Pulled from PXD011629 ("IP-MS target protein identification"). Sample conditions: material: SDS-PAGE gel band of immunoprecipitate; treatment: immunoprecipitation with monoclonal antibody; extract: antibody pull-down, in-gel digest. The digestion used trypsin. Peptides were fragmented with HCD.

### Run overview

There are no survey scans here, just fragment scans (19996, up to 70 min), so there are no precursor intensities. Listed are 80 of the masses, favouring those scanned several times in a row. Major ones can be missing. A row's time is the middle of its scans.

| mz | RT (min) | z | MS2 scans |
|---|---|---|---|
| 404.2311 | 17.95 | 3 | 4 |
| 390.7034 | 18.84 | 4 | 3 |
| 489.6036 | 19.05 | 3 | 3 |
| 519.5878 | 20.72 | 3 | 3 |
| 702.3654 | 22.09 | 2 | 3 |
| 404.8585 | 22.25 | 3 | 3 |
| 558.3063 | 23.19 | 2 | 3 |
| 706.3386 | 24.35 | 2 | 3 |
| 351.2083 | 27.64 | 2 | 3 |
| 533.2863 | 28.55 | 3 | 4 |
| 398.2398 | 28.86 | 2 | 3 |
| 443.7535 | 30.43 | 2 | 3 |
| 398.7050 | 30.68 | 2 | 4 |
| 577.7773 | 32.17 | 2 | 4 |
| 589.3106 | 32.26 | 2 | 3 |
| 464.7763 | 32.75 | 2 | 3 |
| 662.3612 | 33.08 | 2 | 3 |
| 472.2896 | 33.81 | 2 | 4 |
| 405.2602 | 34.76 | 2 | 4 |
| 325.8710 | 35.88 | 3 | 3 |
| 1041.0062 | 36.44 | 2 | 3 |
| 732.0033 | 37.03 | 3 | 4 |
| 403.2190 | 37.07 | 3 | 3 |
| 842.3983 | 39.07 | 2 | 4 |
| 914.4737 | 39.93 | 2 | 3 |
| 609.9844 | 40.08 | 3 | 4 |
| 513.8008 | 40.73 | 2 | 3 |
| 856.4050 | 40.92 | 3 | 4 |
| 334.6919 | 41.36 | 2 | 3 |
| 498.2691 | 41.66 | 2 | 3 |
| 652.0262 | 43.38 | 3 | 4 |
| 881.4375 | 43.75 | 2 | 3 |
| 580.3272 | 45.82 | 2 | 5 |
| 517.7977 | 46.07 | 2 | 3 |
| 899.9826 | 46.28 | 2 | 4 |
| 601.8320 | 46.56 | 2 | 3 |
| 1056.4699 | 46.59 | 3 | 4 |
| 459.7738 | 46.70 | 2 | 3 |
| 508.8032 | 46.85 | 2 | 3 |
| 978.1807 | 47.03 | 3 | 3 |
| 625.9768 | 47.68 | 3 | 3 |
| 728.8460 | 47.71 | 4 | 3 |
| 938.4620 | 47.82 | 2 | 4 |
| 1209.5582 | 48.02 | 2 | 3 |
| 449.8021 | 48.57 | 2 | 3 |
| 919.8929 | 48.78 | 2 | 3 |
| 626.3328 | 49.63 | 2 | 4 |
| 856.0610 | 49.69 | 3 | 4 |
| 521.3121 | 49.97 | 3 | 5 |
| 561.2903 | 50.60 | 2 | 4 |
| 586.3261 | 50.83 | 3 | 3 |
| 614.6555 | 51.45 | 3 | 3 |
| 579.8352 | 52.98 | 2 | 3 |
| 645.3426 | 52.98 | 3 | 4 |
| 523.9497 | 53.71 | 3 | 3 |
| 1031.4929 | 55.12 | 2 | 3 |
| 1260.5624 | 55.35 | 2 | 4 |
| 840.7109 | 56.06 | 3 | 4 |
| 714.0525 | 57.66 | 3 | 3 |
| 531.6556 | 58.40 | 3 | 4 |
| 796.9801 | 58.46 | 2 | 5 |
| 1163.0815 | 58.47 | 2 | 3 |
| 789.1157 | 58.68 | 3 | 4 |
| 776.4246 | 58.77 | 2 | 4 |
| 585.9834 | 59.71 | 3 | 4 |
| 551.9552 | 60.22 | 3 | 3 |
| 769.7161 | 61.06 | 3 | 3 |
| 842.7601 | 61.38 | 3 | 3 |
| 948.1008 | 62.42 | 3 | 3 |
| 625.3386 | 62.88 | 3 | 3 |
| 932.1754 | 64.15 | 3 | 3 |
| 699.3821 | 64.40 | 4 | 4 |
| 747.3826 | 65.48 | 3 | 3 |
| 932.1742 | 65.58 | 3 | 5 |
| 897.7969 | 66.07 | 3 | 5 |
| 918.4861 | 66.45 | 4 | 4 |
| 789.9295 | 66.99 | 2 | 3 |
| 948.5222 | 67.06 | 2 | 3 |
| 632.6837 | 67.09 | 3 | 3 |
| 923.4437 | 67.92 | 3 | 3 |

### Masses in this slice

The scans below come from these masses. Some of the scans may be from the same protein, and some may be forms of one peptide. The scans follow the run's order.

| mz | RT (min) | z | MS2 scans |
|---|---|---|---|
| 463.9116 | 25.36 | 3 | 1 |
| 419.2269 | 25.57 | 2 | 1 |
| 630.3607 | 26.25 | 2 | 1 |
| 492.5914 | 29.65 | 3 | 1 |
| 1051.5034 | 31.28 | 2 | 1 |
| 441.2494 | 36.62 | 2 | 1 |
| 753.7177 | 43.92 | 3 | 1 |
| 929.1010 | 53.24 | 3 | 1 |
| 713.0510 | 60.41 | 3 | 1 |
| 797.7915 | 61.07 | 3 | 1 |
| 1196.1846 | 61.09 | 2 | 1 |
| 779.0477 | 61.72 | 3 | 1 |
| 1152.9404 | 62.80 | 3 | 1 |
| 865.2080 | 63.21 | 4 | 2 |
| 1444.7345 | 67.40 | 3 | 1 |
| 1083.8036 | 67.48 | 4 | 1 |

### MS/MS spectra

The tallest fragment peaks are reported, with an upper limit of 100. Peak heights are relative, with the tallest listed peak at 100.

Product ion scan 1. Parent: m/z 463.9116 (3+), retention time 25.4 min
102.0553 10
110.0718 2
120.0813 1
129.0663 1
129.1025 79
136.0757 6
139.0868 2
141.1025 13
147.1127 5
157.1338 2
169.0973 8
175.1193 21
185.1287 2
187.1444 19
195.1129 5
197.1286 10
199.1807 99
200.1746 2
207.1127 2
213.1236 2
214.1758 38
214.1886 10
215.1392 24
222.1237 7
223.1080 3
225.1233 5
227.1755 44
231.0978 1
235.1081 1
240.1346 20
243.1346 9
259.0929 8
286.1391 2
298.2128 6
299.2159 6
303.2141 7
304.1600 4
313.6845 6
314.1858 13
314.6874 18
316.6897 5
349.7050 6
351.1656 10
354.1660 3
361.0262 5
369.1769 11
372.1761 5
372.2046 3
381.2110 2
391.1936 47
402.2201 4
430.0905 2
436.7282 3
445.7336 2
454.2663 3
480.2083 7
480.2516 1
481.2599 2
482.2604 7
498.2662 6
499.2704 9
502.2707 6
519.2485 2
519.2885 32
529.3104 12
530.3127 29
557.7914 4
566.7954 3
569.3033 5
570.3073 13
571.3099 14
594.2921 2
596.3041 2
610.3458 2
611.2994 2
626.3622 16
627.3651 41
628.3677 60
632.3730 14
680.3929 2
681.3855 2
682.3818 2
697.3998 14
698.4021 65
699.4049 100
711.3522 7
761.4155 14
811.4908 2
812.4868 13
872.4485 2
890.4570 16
ID: EKEIEELKSER (99%)
Protein: Male-specific lethal 1 homolog (MSL1, Q68DK7, Homo sapiens)
Assigned peaks:
y3+ 391.1936
y4+ 519.2885
y1+ 175.1193
b2-H2O+ 240.1346
y7+ 890.4570
y6+ 761.4155
y5+ 632.3730
b3-H2O+ 369.1769
a1+ 102.0553
b4-H2O+ 482.2604
y8++ 502.2707
y5++ 316.6897
y9-H2O++ 557.7914
y2+ 304.1600
y7-H2O++ 436.7282
y6-H2O++ 372.2046
y9++ 566.7954
y7-H2O+ 872.4485
y7++ 445.7336
y6++ 381.2110
b5-H2O+ 611.2994

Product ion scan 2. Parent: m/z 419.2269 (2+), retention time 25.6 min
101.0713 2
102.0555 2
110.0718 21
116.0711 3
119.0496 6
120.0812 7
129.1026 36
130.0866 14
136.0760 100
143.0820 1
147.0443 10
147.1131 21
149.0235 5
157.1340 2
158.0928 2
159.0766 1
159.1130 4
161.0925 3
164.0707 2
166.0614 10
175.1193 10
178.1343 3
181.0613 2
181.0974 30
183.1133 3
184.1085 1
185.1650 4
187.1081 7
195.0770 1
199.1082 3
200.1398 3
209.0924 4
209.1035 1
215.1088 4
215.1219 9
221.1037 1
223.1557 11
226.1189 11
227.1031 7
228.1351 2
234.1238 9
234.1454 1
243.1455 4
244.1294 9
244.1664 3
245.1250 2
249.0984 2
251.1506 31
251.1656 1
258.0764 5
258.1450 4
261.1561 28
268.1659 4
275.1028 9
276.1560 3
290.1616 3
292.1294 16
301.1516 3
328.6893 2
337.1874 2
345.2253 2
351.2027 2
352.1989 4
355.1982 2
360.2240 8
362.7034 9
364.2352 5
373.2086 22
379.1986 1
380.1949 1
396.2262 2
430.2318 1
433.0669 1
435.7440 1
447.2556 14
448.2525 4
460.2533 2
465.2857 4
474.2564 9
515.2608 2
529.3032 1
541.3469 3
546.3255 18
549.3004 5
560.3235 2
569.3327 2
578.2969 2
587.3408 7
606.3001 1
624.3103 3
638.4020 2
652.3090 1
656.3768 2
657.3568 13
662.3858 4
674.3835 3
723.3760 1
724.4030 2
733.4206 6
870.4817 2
ID: YQAQISK (55%)
Protein: protein-serine/threonine phosphatase (ZEAMMB73_Zm00001d004953, A0A1D6EI98, Zea mays), if the peptide is right
Assigned peaks:
immonium Y 136.0760
y1-H2O+ 129.1026
y1+ 147.1131
y5+ 546.3255
b2+ 292.1294
y1-NH3+ 130.0866
y6-NH3+ 657.3568
b2-NH3+ 275.1028
y6+ 674.3835
immonium Q 101.0713
y6-H2O+ 656.3768
y6-H2O++ 328.6893
y2+ 234.1454
y5-NH3+ 529.3032

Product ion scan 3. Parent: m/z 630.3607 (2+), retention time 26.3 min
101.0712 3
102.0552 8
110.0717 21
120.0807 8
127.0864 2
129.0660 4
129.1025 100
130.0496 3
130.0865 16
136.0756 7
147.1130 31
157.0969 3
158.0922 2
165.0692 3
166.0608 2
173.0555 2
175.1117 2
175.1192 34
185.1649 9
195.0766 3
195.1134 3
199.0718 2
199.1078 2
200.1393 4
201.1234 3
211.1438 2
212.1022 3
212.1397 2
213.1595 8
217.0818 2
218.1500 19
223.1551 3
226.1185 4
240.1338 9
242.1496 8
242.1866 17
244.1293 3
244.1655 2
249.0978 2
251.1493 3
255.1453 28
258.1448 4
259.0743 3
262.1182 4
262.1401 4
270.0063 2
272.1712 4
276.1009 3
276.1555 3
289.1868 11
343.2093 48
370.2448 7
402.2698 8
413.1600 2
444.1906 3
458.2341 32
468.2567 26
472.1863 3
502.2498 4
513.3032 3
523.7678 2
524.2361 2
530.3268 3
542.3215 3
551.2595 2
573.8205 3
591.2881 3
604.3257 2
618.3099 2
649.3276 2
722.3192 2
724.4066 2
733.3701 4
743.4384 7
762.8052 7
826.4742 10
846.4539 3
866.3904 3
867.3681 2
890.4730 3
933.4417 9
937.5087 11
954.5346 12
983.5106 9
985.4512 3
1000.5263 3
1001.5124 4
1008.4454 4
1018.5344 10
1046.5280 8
ID: LKQM[Oxidation]NVQLAAK (99%)
Protein: Voltage-gated hydrogen channel 1 (HVCN1, Q96D96, Homo sapiens)
Assigned peaks:
y1-H2O+ 129.1025
y1+ 147.1130
y2+ 218.1500
b2+ 242.1866
y1-NH3+ 130.0865
y9-CH4SO+ 954.5346
y3+ 289.1868
y8-CH4SO+ 826.4742
y9+ 1018.5344
y4+ 402.2698
b3+ 370.2448
y7+ 743.4384
y9-NH3+ 1001.5124
y2-H2O+ 200.1393
y2-NH3+ 201.1234
y5+ 530.3268
immonium Q 101.0712
y8+ 890.4730
y10++ 573.8205
y5-NH3+ 513.3032

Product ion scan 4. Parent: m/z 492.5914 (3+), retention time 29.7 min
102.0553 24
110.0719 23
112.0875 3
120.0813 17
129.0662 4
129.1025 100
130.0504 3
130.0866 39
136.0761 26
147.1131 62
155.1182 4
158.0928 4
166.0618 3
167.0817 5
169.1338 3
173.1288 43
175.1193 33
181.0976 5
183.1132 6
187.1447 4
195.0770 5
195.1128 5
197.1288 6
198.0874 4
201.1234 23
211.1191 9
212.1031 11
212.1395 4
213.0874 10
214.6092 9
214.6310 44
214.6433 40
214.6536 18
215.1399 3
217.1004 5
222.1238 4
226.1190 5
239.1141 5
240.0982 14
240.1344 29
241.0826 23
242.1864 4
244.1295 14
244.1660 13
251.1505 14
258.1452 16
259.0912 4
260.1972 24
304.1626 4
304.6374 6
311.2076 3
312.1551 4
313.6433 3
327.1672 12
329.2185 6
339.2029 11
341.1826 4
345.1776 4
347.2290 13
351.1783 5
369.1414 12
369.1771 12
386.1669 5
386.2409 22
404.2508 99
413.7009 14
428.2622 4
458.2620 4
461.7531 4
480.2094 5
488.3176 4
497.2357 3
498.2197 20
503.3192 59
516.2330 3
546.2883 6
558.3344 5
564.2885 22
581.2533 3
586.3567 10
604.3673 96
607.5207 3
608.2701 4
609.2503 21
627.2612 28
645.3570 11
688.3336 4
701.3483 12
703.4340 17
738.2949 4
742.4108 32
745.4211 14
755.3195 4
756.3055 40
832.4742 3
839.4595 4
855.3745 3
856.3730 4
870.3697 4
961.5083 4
ID: QEEKEEVTVGSLK (99%)
Protein: Stimulator of interferon genes protein (STING1, Q86WV6, Homo sapiens)
Assigned peaks:
y1-H2O+ 129.1025
y4+ 404.2508
y6+ 604.3673
y1+ 147.1131
y5+ 503.3192
internal-VT-CO 173.1288
b6-NH3+ 756.3055
y1-NH3+ 130.0866
internal-EK-H2O 240.1344
b5-NH3+ 627.2612
y2+ 260.1972
immonium E 102.0553
b2-NH3+ 241.0826
internal-VT 201.1234
y4-H2O+ 386.2409
b4-NH3+ 498.2197
y7+ 703.4340
internal-EK 258.1452
internal-VGS 244.1295
b2-H2O+ 240.0982
y3+ 347.2290
b3-H2O+ 369.1414
y6-H2O+ 586.3567
internal-VT-H2O 183.1132
y3-H2O+ 329.2185
internal-VGS-H2O 226.1190
internal-EE 259.0912
internal-TVGS 345.1776
y2-H2O+ 242.1864
b6-H2O+ 755.3195
b5-H2O++ 313.6433
y8+ 832.4742
b7-NH3+ 855.3745
b4-H2O+ 497.2357
internal-EEKE 516.2330

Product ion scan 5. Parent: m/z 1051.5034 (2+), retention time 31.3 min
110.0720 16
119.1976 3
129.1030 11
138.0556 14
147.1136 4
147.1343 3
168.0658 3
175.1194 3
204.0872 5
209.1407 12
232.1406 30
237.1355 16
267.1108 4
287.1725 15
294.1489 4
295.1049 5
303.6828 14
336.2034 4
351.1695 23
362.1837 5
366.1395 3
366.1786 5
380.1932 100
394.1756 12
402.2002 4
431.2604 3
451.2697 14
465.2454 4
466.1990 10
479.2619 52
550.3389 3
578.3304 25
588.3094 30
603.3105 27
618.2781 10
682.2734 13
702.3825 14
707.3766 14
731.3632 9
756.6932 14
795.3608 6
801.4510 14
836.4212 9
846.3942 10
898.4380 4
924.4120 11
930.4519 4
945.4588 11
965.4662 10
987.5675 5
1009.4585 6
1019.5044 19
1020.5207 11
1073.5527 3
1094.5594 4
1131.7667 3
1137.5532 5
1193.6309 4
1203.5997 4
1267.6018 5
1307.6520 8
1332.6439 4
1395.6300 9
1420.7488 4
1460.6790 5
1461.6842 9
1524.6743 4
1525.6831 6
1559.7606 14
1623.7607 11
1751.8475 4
ID: LEHVVEEEKVDISEDGM[Oxidation]K (99%)
Protein: Replication factor C subunit 5 (RFC5, P40937, Homo sapiens)
Assigned peaks:
b3+ 380.1932
b4+ 479.2619
b10-NH3++ 588.3094
b5+ 578.3304
y3+ 351.1695
p-CH4SO++ 1019.5044
internal-HV 237.1355
immonium H 110.0720
y3-CH4SO+ 287.1725
b6+ 707.3766
y14-CH4SO+ 1559.7606
a4+ 451.2697
y6+ 682.2734
internal-HV-CO 209.1407
y14+ 1623.7607
y1-H2O+ 129.1030
y9-CH4SO+ 945.4588
y4+ 466.1990
b8+ 965.4662
y6-CH4SO+ 618.2781
y8-CH4SO+ 846.3942
y7-CH4SO+ 731.3632
b7+ 836.4212
y12+ 1395.6300
b11+ 1307.6520
y9+ 1009.4585
y13+ 13C 1525.6831
y7+ 795.3608
y10+ 1137.5532
b3-H2O+ 362.1837
y13-CH4SO+ 1460.6790
internal-EHV 366.1786
internal-EHVV 465.2454
internal-HVV 336.2034
y16++ 930.4519
y2+ 294.1489
y4-CH4SO+ 402.2002
b15+ 1751.8475
y13+ 1524.6743
b12+ 1420.7488
internal-EH 267.1108
y1+ 147.1136
y16-CH4SO++ 898.4380
y10-CH4SO+ 1073.5527
a5+ 550.3389

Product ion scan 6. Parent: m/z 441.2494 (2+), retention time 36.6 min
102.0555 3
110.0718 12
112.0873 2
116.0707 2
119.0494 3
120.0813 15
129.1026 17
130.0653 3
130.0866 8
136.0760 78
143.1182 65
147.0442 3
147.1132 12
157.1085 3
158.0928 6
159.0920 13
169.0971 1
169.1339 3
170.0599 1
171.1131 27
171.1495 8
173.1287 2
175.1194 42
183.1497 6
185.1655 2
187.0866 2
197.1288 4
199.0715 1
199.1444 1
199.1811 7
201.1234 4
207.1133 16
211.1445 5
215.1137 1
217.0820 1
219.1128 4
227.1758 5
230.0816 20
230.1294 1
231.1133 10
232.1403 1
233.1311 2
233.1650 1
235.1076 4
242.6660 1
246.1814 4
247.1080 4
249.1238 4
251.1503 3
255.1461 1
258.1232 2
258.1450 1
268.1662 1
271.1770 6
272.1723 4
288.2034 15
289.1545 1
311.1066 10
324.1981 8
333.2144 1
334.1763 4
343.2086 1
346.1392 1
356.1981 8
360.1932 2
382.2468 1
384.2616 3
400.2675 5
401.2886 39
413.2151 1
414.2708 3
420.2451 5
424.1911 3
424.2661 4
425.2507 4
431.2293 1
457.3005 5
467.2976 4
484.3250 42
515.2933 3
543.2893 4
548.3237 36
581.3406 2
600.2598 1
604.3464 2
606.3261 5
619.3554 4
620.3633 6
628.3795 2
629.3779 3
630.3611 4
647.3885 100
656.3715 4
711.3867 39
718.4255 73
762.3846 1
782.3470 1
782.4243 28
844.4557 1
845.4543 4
ID: VAYM[Oxidation]ILR (99%)
Protein: Probable fibrosin-1 (FBRS, Q9HAH7, Homo sapiens)
Assigned peaks:
y5-CH4SO+ 647.3885
immonium Y 136.0760
y6-CH4SO+ 718.4255
a2+ 143.1182
y1+ 175.1194
y4-CH4SO+ 484.3250
y3+ 401.2886
y5+ 711.3867
y4+ 548.3237
y6+ 782.4243
b2+ 171.1131
internal-AY-CO 207.1133
y2+ 288.2034
internal-YM[Oxidation] 311.1066
y5-CH4SO++ 324.1981
y5++ 356.1981
internal-IL-CO 199.1811
y2-NH3+ 271.1770
y1-NH3+ 158.0928
internal-IL 227.1758
internal-AY 235.1076
b3+ 334.1763
y3-NH3+ 384.2616
internal-YM[Oxidation]I 424.1911
y1-H2O+ 157.1085
immonium R-NH3 112.0873

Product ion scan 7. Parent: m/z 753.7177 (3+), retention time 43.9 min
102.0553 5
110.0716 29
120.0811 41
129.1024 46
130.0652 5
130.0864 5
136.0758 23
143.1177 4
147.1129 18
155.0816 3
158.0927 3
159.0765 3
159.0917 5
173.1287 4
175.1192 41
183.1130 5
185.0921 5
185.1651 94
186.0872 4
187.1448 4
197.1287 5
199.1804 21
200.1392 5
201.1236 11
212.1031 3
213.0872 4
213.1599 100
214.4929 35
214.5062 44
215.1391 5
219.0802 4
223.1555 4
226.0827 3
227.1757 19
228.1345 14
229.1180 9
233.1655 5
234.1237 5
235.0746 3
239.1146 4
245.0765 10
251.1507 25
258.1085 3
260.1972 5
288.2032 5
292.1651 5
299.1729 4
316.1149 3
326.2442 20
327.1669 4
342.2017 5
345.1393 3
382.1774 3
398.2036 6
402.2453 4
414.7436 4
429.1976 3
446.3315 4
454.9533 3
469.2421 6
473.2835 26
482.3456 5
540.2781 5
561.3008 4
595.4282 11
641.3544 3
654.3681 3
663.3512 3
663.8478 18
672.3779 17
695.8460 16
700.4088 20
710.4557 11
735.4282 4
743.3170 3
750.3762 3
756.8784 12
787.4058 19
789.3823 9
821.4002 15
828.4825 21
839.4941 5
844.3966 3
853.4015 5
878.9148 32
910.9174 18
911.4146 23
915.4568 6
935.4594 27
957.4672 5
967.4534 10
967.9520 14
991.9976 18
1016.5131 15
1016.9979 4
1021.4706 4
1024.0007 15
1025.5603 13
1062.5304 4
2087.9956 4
ID: LVILDEADAM[Oxidation]TQDAQNALRR (90%)
Protein: Replication factor C subunit 5 (RFC5, P40937, Homo sapiens)
Assigned peaks:
b2+ 213.1599
a2+ 185.1651
y1+ 175.1192
y16-CH4SO++ 878.9148
y17-CH4SO++ 935.4594
y16++ 13C 911.4146
y7+ 828.4825
b3+ 326.2442
y18-CH4SO++ 991.9976
y12-CH4SO++ 663.8478
y16++ 910.9174
y12++ 695.8460
y18++ 1024.0007
y15-CH4SO++ 821.4002
y17++ 13C 967.9520
y17++ 967.4534
y15++ 853.4015
internal-ILD 342.2017
immonium E 102.0553
y7++ 414.7436
internal-NAL 299.1729
internal-TQD 345.1393
y1-NH3+ 158.0927
y15-H2O++ 844.3966
internal-DEA 316.1149
internal-LDEA 429.1976
internal-ADA 258.1085

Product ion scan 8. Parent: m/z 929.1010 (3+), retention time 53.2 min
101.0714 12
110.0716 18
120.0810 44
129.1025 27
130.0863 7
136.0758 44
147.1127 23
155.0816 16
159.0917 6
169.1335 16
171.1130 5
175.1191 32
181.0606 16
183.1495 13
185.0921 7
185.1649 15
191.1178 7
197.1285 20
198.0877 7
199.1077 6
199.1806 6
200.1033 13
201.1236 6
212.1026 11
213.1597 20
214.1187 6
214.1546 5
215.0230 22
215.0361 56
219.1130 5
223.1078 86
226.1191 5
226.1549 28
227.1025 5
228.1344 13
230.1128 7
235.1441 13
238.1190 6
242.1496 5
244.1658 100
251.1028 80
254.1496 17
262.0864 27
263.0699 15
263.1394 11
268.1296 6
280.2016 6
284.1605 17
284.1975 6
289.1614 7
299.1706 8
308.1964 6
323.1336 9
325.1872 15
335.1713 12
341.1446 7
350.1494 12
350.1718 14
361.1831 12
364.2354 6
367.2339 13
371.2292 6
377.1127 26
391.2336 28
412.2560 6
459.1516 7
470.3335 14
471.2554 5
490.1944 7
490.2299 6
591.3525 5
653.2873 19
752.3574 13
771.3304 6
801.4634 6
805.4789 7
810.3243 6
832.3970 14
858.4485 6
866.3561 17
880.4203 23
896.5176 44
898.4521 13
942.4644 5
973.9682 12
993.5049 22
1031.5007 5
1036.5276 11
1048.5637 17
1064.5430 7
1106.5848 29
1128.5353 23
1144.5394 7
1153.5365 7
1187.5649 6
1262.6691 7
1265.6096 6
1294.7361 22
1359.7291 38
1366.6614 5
ID: SYVNM[Oxidation]DLSPVVEC[Carbamidomethyl]M[Oxidation]DHALTSLFPK (90%)
Protein: Dehydrogenase/reductase SDR family member 9 (DHRS9, Q9BPW9, Homo sapiens)
Assigned peaks:
y2+ 244.1658
a2+ 223.1078
b2+ 251.1028
immonium F 120.0810
immonium Y 136.0758
y3+ 391.2336
y2-H2O+ 226.1549
y1-H2O+ 129.1025
internal-NM[Oxidation]D 377.1127
y1+ 147.1127
immonium H 110.0716
internal-SPV 284.1605
y14++ 832.3970
b3+ 350.1718
y17++ 973.9682
y7+ 805.4789
internal-NM[Oxidation]DL 490.1944
y1-NH3+ 130.0863
y5+ 591.3525

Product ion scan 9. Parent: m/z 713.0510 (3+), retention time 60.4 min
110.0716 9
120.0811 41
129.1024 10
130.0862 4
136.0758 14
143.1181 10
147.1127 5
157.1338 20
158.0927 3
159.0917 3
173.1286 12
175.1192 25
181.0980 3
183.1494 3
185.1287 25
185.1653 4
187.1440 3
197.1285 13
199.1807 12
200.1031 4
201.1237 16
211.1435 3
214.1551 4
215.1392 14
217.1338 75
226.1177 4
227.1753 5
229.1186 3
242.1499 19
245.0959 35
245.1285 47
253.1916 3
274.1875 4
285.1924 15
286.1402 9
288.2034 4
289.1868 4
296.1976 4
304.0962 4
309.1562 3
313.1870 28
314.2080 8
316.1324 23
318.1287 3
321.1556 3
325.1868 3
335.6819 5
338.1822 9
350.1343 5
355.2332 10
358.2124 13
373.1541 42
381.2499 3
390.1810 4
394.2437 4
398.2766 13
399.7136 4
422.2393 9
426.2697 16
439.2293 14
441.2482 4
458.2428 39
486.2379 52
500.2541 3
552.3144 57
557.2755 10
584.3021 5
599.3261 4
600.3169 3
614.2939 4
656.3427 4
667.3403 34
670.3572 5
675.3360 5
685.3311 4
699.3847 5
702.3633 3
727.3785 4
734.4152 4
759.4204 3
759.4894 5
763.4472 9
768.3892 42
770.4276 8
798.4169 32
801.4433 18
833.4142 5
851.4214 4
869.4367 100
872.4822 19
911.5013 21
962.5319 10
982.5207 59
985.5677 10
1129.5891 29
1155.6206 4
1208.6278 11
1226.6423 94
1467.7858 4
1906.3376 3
ID: IAAGLPM[Oxidation]AGIPFLTTDLTYR (98%)
Protein: Transmembrane protein 126A (TMEM126A, Q9H061, Homo sapiens)
Assigned peaks:
y7+ 869.4367
y10+ 1226.6423
internal-PF-CO 217.1338
y8+ 982.5207
y4+ 552.3144
internal-PM[Oxidation]AGI 486.2379
internal-PF 245.1285
y6+ 768.3892
internal-PM[Oxidation]AG 373.1541
immonium F 120.0811
internal-PM[Oxidation] 245.0959
y5+ 667.3403
b9+ 798.4169
y9+ 1129.5891
b4+ 313.1870
b2+ 185.1287
y1+ 175.1192
internal-PM[Oxidation]A 316.1324
b10+ 911.5013
a2+ 157.1338
internal-AGL 242.1499
internal-DL-CO 201.1237
b5+ 426.2697
a4+ 285.1924
internal-LT 215.1392
y3+ 439.2293
immonium Y 136.0758
internal-IPF 358.2124
a5+ 398.2766
internal-LT-H2O 197.1285
y10-H2O+ 1208.6278
y2+ 338.1822
a9+ 770.4276
b7+ 670.3572
internal-PFLTTD 675.3360
b12+ 1155.6206
b9-CH4SO+ 734.4152
internal-AAG 200.1031
y7-H2O+ 851.4214
y13+ 1467.7858
y2-NH3+ 321.1556
internal-LP-CO 183.1494
internal-TTD 318.1287
internal-LP 211.1435
internal-DL 229.1186
internal-LT-CO 187.1440
y1-NH3+ 158.0927

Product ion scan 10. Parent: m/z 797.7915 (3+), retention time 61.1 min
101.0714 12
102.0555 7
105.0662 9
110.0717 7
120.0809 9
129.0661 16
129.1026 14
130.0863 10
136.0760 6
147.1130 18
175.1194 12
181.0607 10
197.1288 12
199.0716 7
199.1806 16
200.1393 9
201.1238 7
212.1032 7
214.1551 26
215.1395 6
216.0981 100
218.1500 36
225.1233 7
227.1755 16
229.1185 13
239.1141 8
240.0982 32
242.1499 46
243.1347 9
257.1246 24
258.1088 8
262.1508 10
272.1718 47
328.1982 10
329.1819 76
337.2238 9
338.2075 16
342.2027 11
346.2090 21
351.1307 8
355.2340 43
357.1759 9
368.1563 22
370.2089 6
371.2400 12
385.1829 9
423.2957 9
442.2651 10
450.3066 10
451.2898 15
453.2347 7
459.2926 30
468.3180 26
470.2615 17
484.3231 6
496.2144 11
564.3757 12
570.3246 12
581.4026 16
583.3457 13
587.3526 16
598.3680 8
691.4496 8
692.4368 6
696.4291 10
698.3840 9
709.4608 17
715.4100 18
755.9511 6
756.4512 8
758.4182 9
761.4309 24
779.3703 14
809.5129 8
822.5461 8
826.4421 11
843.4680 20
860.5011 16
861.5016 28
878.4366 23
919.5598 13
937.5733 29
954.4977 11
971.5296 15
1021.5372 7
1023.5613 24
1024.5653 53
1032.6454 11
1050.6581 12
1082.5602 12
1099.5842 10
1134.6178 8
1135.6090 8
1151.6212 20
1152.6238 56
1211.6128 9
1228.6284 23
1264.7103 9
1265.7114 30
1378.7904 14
ID: QILLLQLDLIEQQQQQLQAK (99%)
Protein: Male-specific lethal 1 homolog (MSL1, Q68DK7, Homo sapiens)
Assigned peaks:
y3-NH3+ 329.1819
b2+ 242.1499
b3+ 355.2340
y2+ 218.1500
internal-EQ-H2O 240.0982
y4+ 459.2926
b8+ 937.5733
b4+ 468.3180
a2+ 214.1551
internal-QQ 257.1246
y10+ 1228.6284
y3+ 346.2090
y7+ 843.4680
y1+ 147.1130
y6+ 715.4100
internal-LQLD 470.2615
b6+ 709.4608
b3-NH3+ 338.2075
b5+ 581.4026
internal-IL 227.1755
y5+ 587.3526
internal-IL-CO 199.1806
y8+ 971.5296
b4-NH3+ 451.2898
y1-H2O+ 129.1026
b8-H2O+ 919.5598
internal-LD 229.1185
b9+ 1050.6581
a1+ 101.0714
y5-NH3+ 570.3246
y9-NH3+ 1082.5602
b5-NH3+ 564.3757
y7-NH3+ 826.4421
y8-NH3+ 954.4977
b9-H2O+ 1032.6454
internal-LDL 342.2027
y9+ 1099.5842
y3-H2O+ 328.1982
y4-NH3+ 442.2651
y1-NH3+ 130.0863
b4-H2O+ 450.3066
internal-QLD 357.1759
internal-IE 243.1347
b3-H2O+ 337.2238
y6-NH3+ 698.3840
y10-NH3+ 1211.6128
internal-QQQ 385.1829
y2-H2O+ 200.1393
internal-EQ 258.1088
b7+ 822.5461
b6-H2O+ 691.4496
y2-NH3+ 201.1238
b2-NH3+ 225.1233
immonium E 102.0555
internal-IE-CO 215.1395
internal-QQL 370.2089
b6-NH3+ 692.4368
Probably co-isolated: SQLLQYVYNLVPR, charge 2, m/z 796.94; its peaks: y1+ 175.1194, b2+ 216.0981, y2+ 272.1718, y3+ 371.2400, y4+ 484.3231, y5+ 598.3680, y6+ 761.4309, y7+ 860.5011, y8+ 1023.5613, y9+ 1151.6212, y10+ 1264.7103

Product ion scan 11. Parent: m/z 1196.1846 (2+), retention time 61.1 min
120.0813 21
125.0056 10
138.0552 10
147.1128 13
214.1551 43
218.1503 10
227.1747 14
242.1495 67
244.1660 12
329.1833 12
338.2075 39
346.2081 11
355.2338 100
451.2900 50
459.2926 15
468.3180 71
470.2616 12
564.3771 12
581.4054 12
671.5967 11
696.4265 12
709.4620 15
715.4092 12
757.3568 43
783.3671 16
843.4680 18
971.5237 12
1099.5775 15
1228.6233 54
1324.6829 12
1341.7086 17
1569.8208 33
The same neutral mass as scan 10, in a different charge state and at about the same time. Recurring here: that scan's y2+, y3+, y4+, y6+, y7+, y8+, y9+ and y10+.
ID: QILLLQLDLIEQQQQQLQAK (99%)
Protein: Male-specific lethal 1 homolog (MSL1, Q68DK7, Homo sapiens)
Assigned peaks:
b3+ 355.2338
b4+ 468.3180
b2+ 242.1495
y10+ 1228.6233
b4-NH3+ 451.2900
a2+ 214.1551
b3-NH3+ 338.2075
y13+ 1569.8208
y7+ 843.4680
y11+ 1341.7086
y4+ 459.2926
y9+ 1099.5775
b6+ 709.4620
internal-IL 227.1747
y1+ 147.1128
internal-LQLD 470.2616
y11-NH3+ 1324.6829
b5+ 581.4054
y8+ 971.5237
y3-NH3+ 329.1833
b5-NH3+ 564.3771
y6+ 715.4092
y3+ 346.2081
y2+ 218.1503

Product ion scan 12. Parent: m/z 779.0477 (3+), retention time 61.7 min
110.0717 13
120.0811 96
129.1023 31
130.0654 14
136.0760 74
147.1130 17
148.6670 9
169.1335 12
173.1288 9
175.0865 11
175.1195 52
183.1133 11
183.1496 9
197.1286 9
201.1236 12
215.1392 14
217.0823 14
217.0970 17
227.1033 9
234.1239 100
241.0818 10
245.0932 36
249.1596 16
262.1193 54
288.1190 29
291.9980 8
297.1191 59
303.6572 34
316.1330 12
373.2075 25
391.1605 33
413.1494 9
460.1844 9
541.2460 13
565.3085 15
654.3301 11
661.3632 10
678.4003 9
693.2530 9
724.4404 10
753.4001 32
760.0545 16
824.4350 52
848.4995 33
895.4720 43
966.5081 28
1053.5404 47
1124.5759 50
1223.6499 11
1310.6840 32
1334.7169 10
ID: NFESLSEAFSVASAAAVLS[Formyl]HNR (85%)
Protein: Dolichyl-diphosphooligosaccharide--protein glycosyltransferase subunit 2 (RPN2, P04844, Homo sapiens)
Assigned peaks:
a2+ 234.1239
immonium F 120.0811
b2+ 262.1193
y7+ 824.4350
y1+ 175.1195
y11+ 1124.5759
y10+ 1053.5404
y8+ 895.4720
b2-NH3+ 245.0932
b3+ 391.1605
y13+ 1310.6840
y6+ 753.4001
internal-SEA 288.1190
y9+ 966.5081
internal-ES 217.0823
y4+ 541.2460
immonium H 110.0717
internal-SL 201.1236
y5+ 654.3301
internal-SL-H2O 183.1133
y12+ 1223.6499
b4-H2O+ 460.1844
internal-SL-CO 173.1288

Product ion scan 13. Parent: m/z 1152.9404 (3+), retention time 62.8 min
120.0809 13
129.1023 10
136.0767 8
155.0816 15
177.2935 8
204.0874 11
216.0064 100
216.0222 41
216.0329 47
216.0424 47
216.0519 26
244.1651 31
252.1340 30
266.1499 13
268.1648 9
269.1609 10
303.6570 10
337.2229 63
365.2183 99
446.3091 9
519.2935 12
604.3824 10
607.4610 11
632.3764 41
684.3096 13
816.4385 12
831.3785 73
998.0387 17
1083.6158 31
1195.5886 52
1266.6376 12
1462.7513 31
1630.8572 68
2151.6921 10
ID: HNPYTAFPPAVPGLPPGLPPAVSFGSLQGAFQPK (60%)
Protein: Probable fibrosin-1 (FBRS, Q9HAH7, Homo sapiens), if the peptide is right
Assigned peaks:
internal-PPAV 365.2183
b7+ 831.3785
y16+ 1630.8572
b11+ 1195.5886
y2+ 244.1651
b14+ 1462.7513
internal-PPG 252.1340
y20++ 998.0387
internal-PPA 266.1499
immonium F 120.0809
b6+ 684.3096
y4+ 519.2935
y12+ 1266.6376
y1-H2O+ 129.1023
internal-PAV 268.1648
immonium Y 136.0767

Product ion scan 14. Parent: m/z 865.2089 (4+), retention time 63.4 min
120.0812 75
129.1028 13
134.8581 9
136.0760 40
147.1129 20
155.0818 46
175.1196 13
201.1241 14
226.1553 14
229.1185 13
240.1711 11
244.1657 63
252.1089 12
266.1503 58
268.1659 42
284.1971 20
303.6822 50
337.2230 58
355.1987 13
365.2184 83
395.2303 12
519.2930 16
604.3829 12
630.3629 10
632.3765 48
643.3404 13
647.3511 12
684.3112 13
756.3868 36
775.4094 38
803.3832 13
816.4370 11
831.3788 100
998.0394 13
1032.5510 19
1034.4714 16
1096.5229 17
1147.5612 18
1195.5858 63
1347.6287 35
ID: HNPYTAFPPAVPGLPPGLPPAVSFGSLQGAFQPK selected as M+1 (90%)
Protein: Probable fibrosin-1 (FBRS, Q9HAH7, Homo sapiens)
Assigned peaks:
b7+ 831.3788
internal-PPAV 365.2184
immonium F 120.0812
y2+ 244.1657
b11+ 1195.5858
internal-PPA 266.1503
internal-PG 155.0818
internal-PAV 268.1659
immonium Y 136.0760
y7+ 775.4094
y1+ 147.1129
y10+ 1032.5510
b10+ 1096.5229
y4+ 519.2930
y2-H2O+ 226.1553
internal-SL 201.1241
y1-H2O+ 129.1028
b6+ 684.3112
a7+ 803.3832
y20++ 998.0394
y3-NH3+ 355.1987
b2+ 252.1089
y6+ 647.3511

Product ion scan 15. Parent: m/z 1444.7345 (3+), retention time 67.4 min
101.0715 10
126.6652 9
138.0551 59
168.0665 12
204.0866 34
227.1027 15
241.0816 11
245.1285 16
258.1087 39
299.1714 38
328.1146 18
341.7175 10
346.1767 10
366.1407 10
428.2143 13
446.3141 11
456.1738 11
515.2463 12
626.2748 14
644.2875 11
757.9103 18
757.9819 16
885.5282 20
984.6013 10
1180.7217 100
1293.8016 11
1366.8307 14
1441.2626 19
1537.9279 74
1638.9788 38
ID: GIQESEPEVTSFFPEPDDVESLM[Oxidation]ITPFLPVVAFGRPLPK selected as M+1 (85%)
Protein: Male-specific lethal 1 homolog (MSL1, Q68DK7, Homo sapiens)
Assigned peaks:
y11+ 1180.7217
y14+ 1537.9279
internal-QE 258.1087
b3+ 299.1714
y15+ 1638.9788
y8+ 885.5282
internal-PDD 328.1146
internal-FP 245.1285
internal-EP 227.1027
b6-H2O+ 626.2748
b4+ 428.2143
b5+ 515.2463
y12+ 1293.8016
b6+ 644.2875
internal-TPF 346.1767
y9+ 984.6013
immonium Q 101.0715

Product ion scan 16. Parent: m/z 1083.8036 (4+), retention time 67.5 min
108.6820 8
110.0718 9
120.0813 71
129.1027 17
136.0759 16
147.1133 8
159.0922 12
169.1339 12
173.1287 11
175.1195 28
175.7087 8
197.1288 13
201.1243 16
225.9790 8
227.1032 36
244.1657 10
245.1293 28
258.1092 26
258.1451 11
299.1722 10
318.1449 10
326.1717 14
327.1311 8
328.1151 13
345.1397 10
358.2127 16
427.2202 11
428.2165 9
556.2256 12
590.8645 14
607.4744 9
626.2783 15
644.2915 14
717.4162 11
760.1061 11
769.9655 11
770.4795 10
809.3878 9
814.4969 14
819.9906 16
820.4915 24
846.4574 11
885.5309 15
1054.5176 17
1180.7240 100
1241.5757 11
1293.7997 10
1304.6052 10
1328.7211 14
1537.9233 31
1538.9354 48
ID: GIQESEPEVTSFFPEPDDVESLM[Oxidation]ITPFLPVVAFGRPLPK selected as M+1 (85%)
Protein: Male-specific lethal 1 homolog (MSL1, Q68DK7, Homo sapiens)
Assigned peaks:
y11+ 1180.7240
immonium F 120.0813
y14+ 13C 1538.9354
y14+ 1537.9233
y15++ 13C 820.4915
y1-H2O+ 129.1027
internal-PFL 358.2127
y15++ 819.9906
b6-H2O+ 626.2783
y8+ 885.5309
internal-PEV 326.1717
y7+ 814.4969
b6+ 644.2915
y11++ 590.8645
internal-PDD 328.1151
internal-PDDVE 556.2256
internal-PEVT 427.2202
y12+ 1293.7997
y2+ 244.1657
b12+ 1304.6052
b3+ 299.1722
internal-QES 345.1397
b4+ 428.2165
internal-QES-H2O 327.1311
y1+ 147.1133

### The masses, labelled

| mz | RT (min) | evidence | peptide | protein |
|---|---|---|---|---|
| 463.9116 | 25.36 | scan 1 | EKEIEELKSER | MSL1 |
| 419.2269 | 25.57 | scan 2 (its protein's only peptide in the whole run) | YQAQISK (uncertain) | protein-serine/threonine phosphatase (A0A1D6EI98), if the peptide is right (rests on one peptide) |
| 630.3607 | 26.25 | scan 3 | LKQM[Oxidation]NVQLAAK | HVCN1 |
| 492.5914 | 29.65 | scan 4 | QEEKEEVTVGSLK | STING1 |
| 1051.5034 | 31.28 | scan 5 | LEHVVEEEKVDISEDGM[Oxidation]K | RFC5 |
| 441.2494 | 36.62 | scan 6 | VAYM[Oxidation]ILR | FBRS |
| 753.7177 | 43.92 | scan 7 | LVILDEADAM[Oxidation]TQDAQNALRR | RFC5 |
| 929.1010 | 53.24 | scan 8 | SYVNM[Oxidation]DLSPVVEC[Carbamidomethyl]M[Oxidation]DHALTSLFPK | DHRS9 |
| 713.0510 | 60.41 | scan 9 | IAAGLPM[Oxidation]AGIPFLTTDLTYR | TMEM126A |
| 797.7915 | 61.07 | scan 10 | QILLLQLDLIEQQQQQLQAK | MSL1 |
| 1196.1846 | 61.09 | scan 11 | QILLLQLDLIEQQQQQLQAK | MSL1 |
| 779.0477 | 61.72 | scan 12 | NFESLSEAFSVASAAAVLS[Formyl]HNR | RPN2 |
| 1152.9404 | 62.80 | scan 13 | HNPYTAFPPAVPGLPPGLPPAVSFGSLQGAFQPK (uncertain) | FBRS, if the peptide is right |
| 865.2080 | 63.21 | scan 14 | HNPYTAFPPAVPGLPPGLPPAVSFGSLQGAFQPK selected as M+1 | FBRS |
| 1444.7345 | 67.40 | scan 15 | GIQESEPEVTSFFPEPDDVESLM[Oxidation]ITPFLPVVAFGRPLPK selected as M+1 | MSL1 |
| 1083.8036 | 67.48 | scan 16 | GIQESEPEVTSFFPEPDDVESLM[Oxidation]ITPFLPVVAFGRPLPK selected as M+1 | MSL1 |

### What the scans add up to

- Scans 1, 10, 11, 15 and 16: 3 peptides of Male-specific lethal 1 homolog (MSL1, Q68DK7, Homo sapiens). These scans cover residues 224-254 and 543-581 of its 614 residues.
- Scans 5 and 7: 2 peptides of Replication factor C subunit 5 (RFC5, P40937, Homo sapiens). These scans cover residues 121-140 and 186-203 of its 340 residues.
- Scans 6 and 14: 2 peptides of Probable fibrosin-1 (FBRS, Q9HAH7, Homo sapiens). These scans cover residues 15-48 and 93-99 of its 460 residues. Scan 13 may belong here too.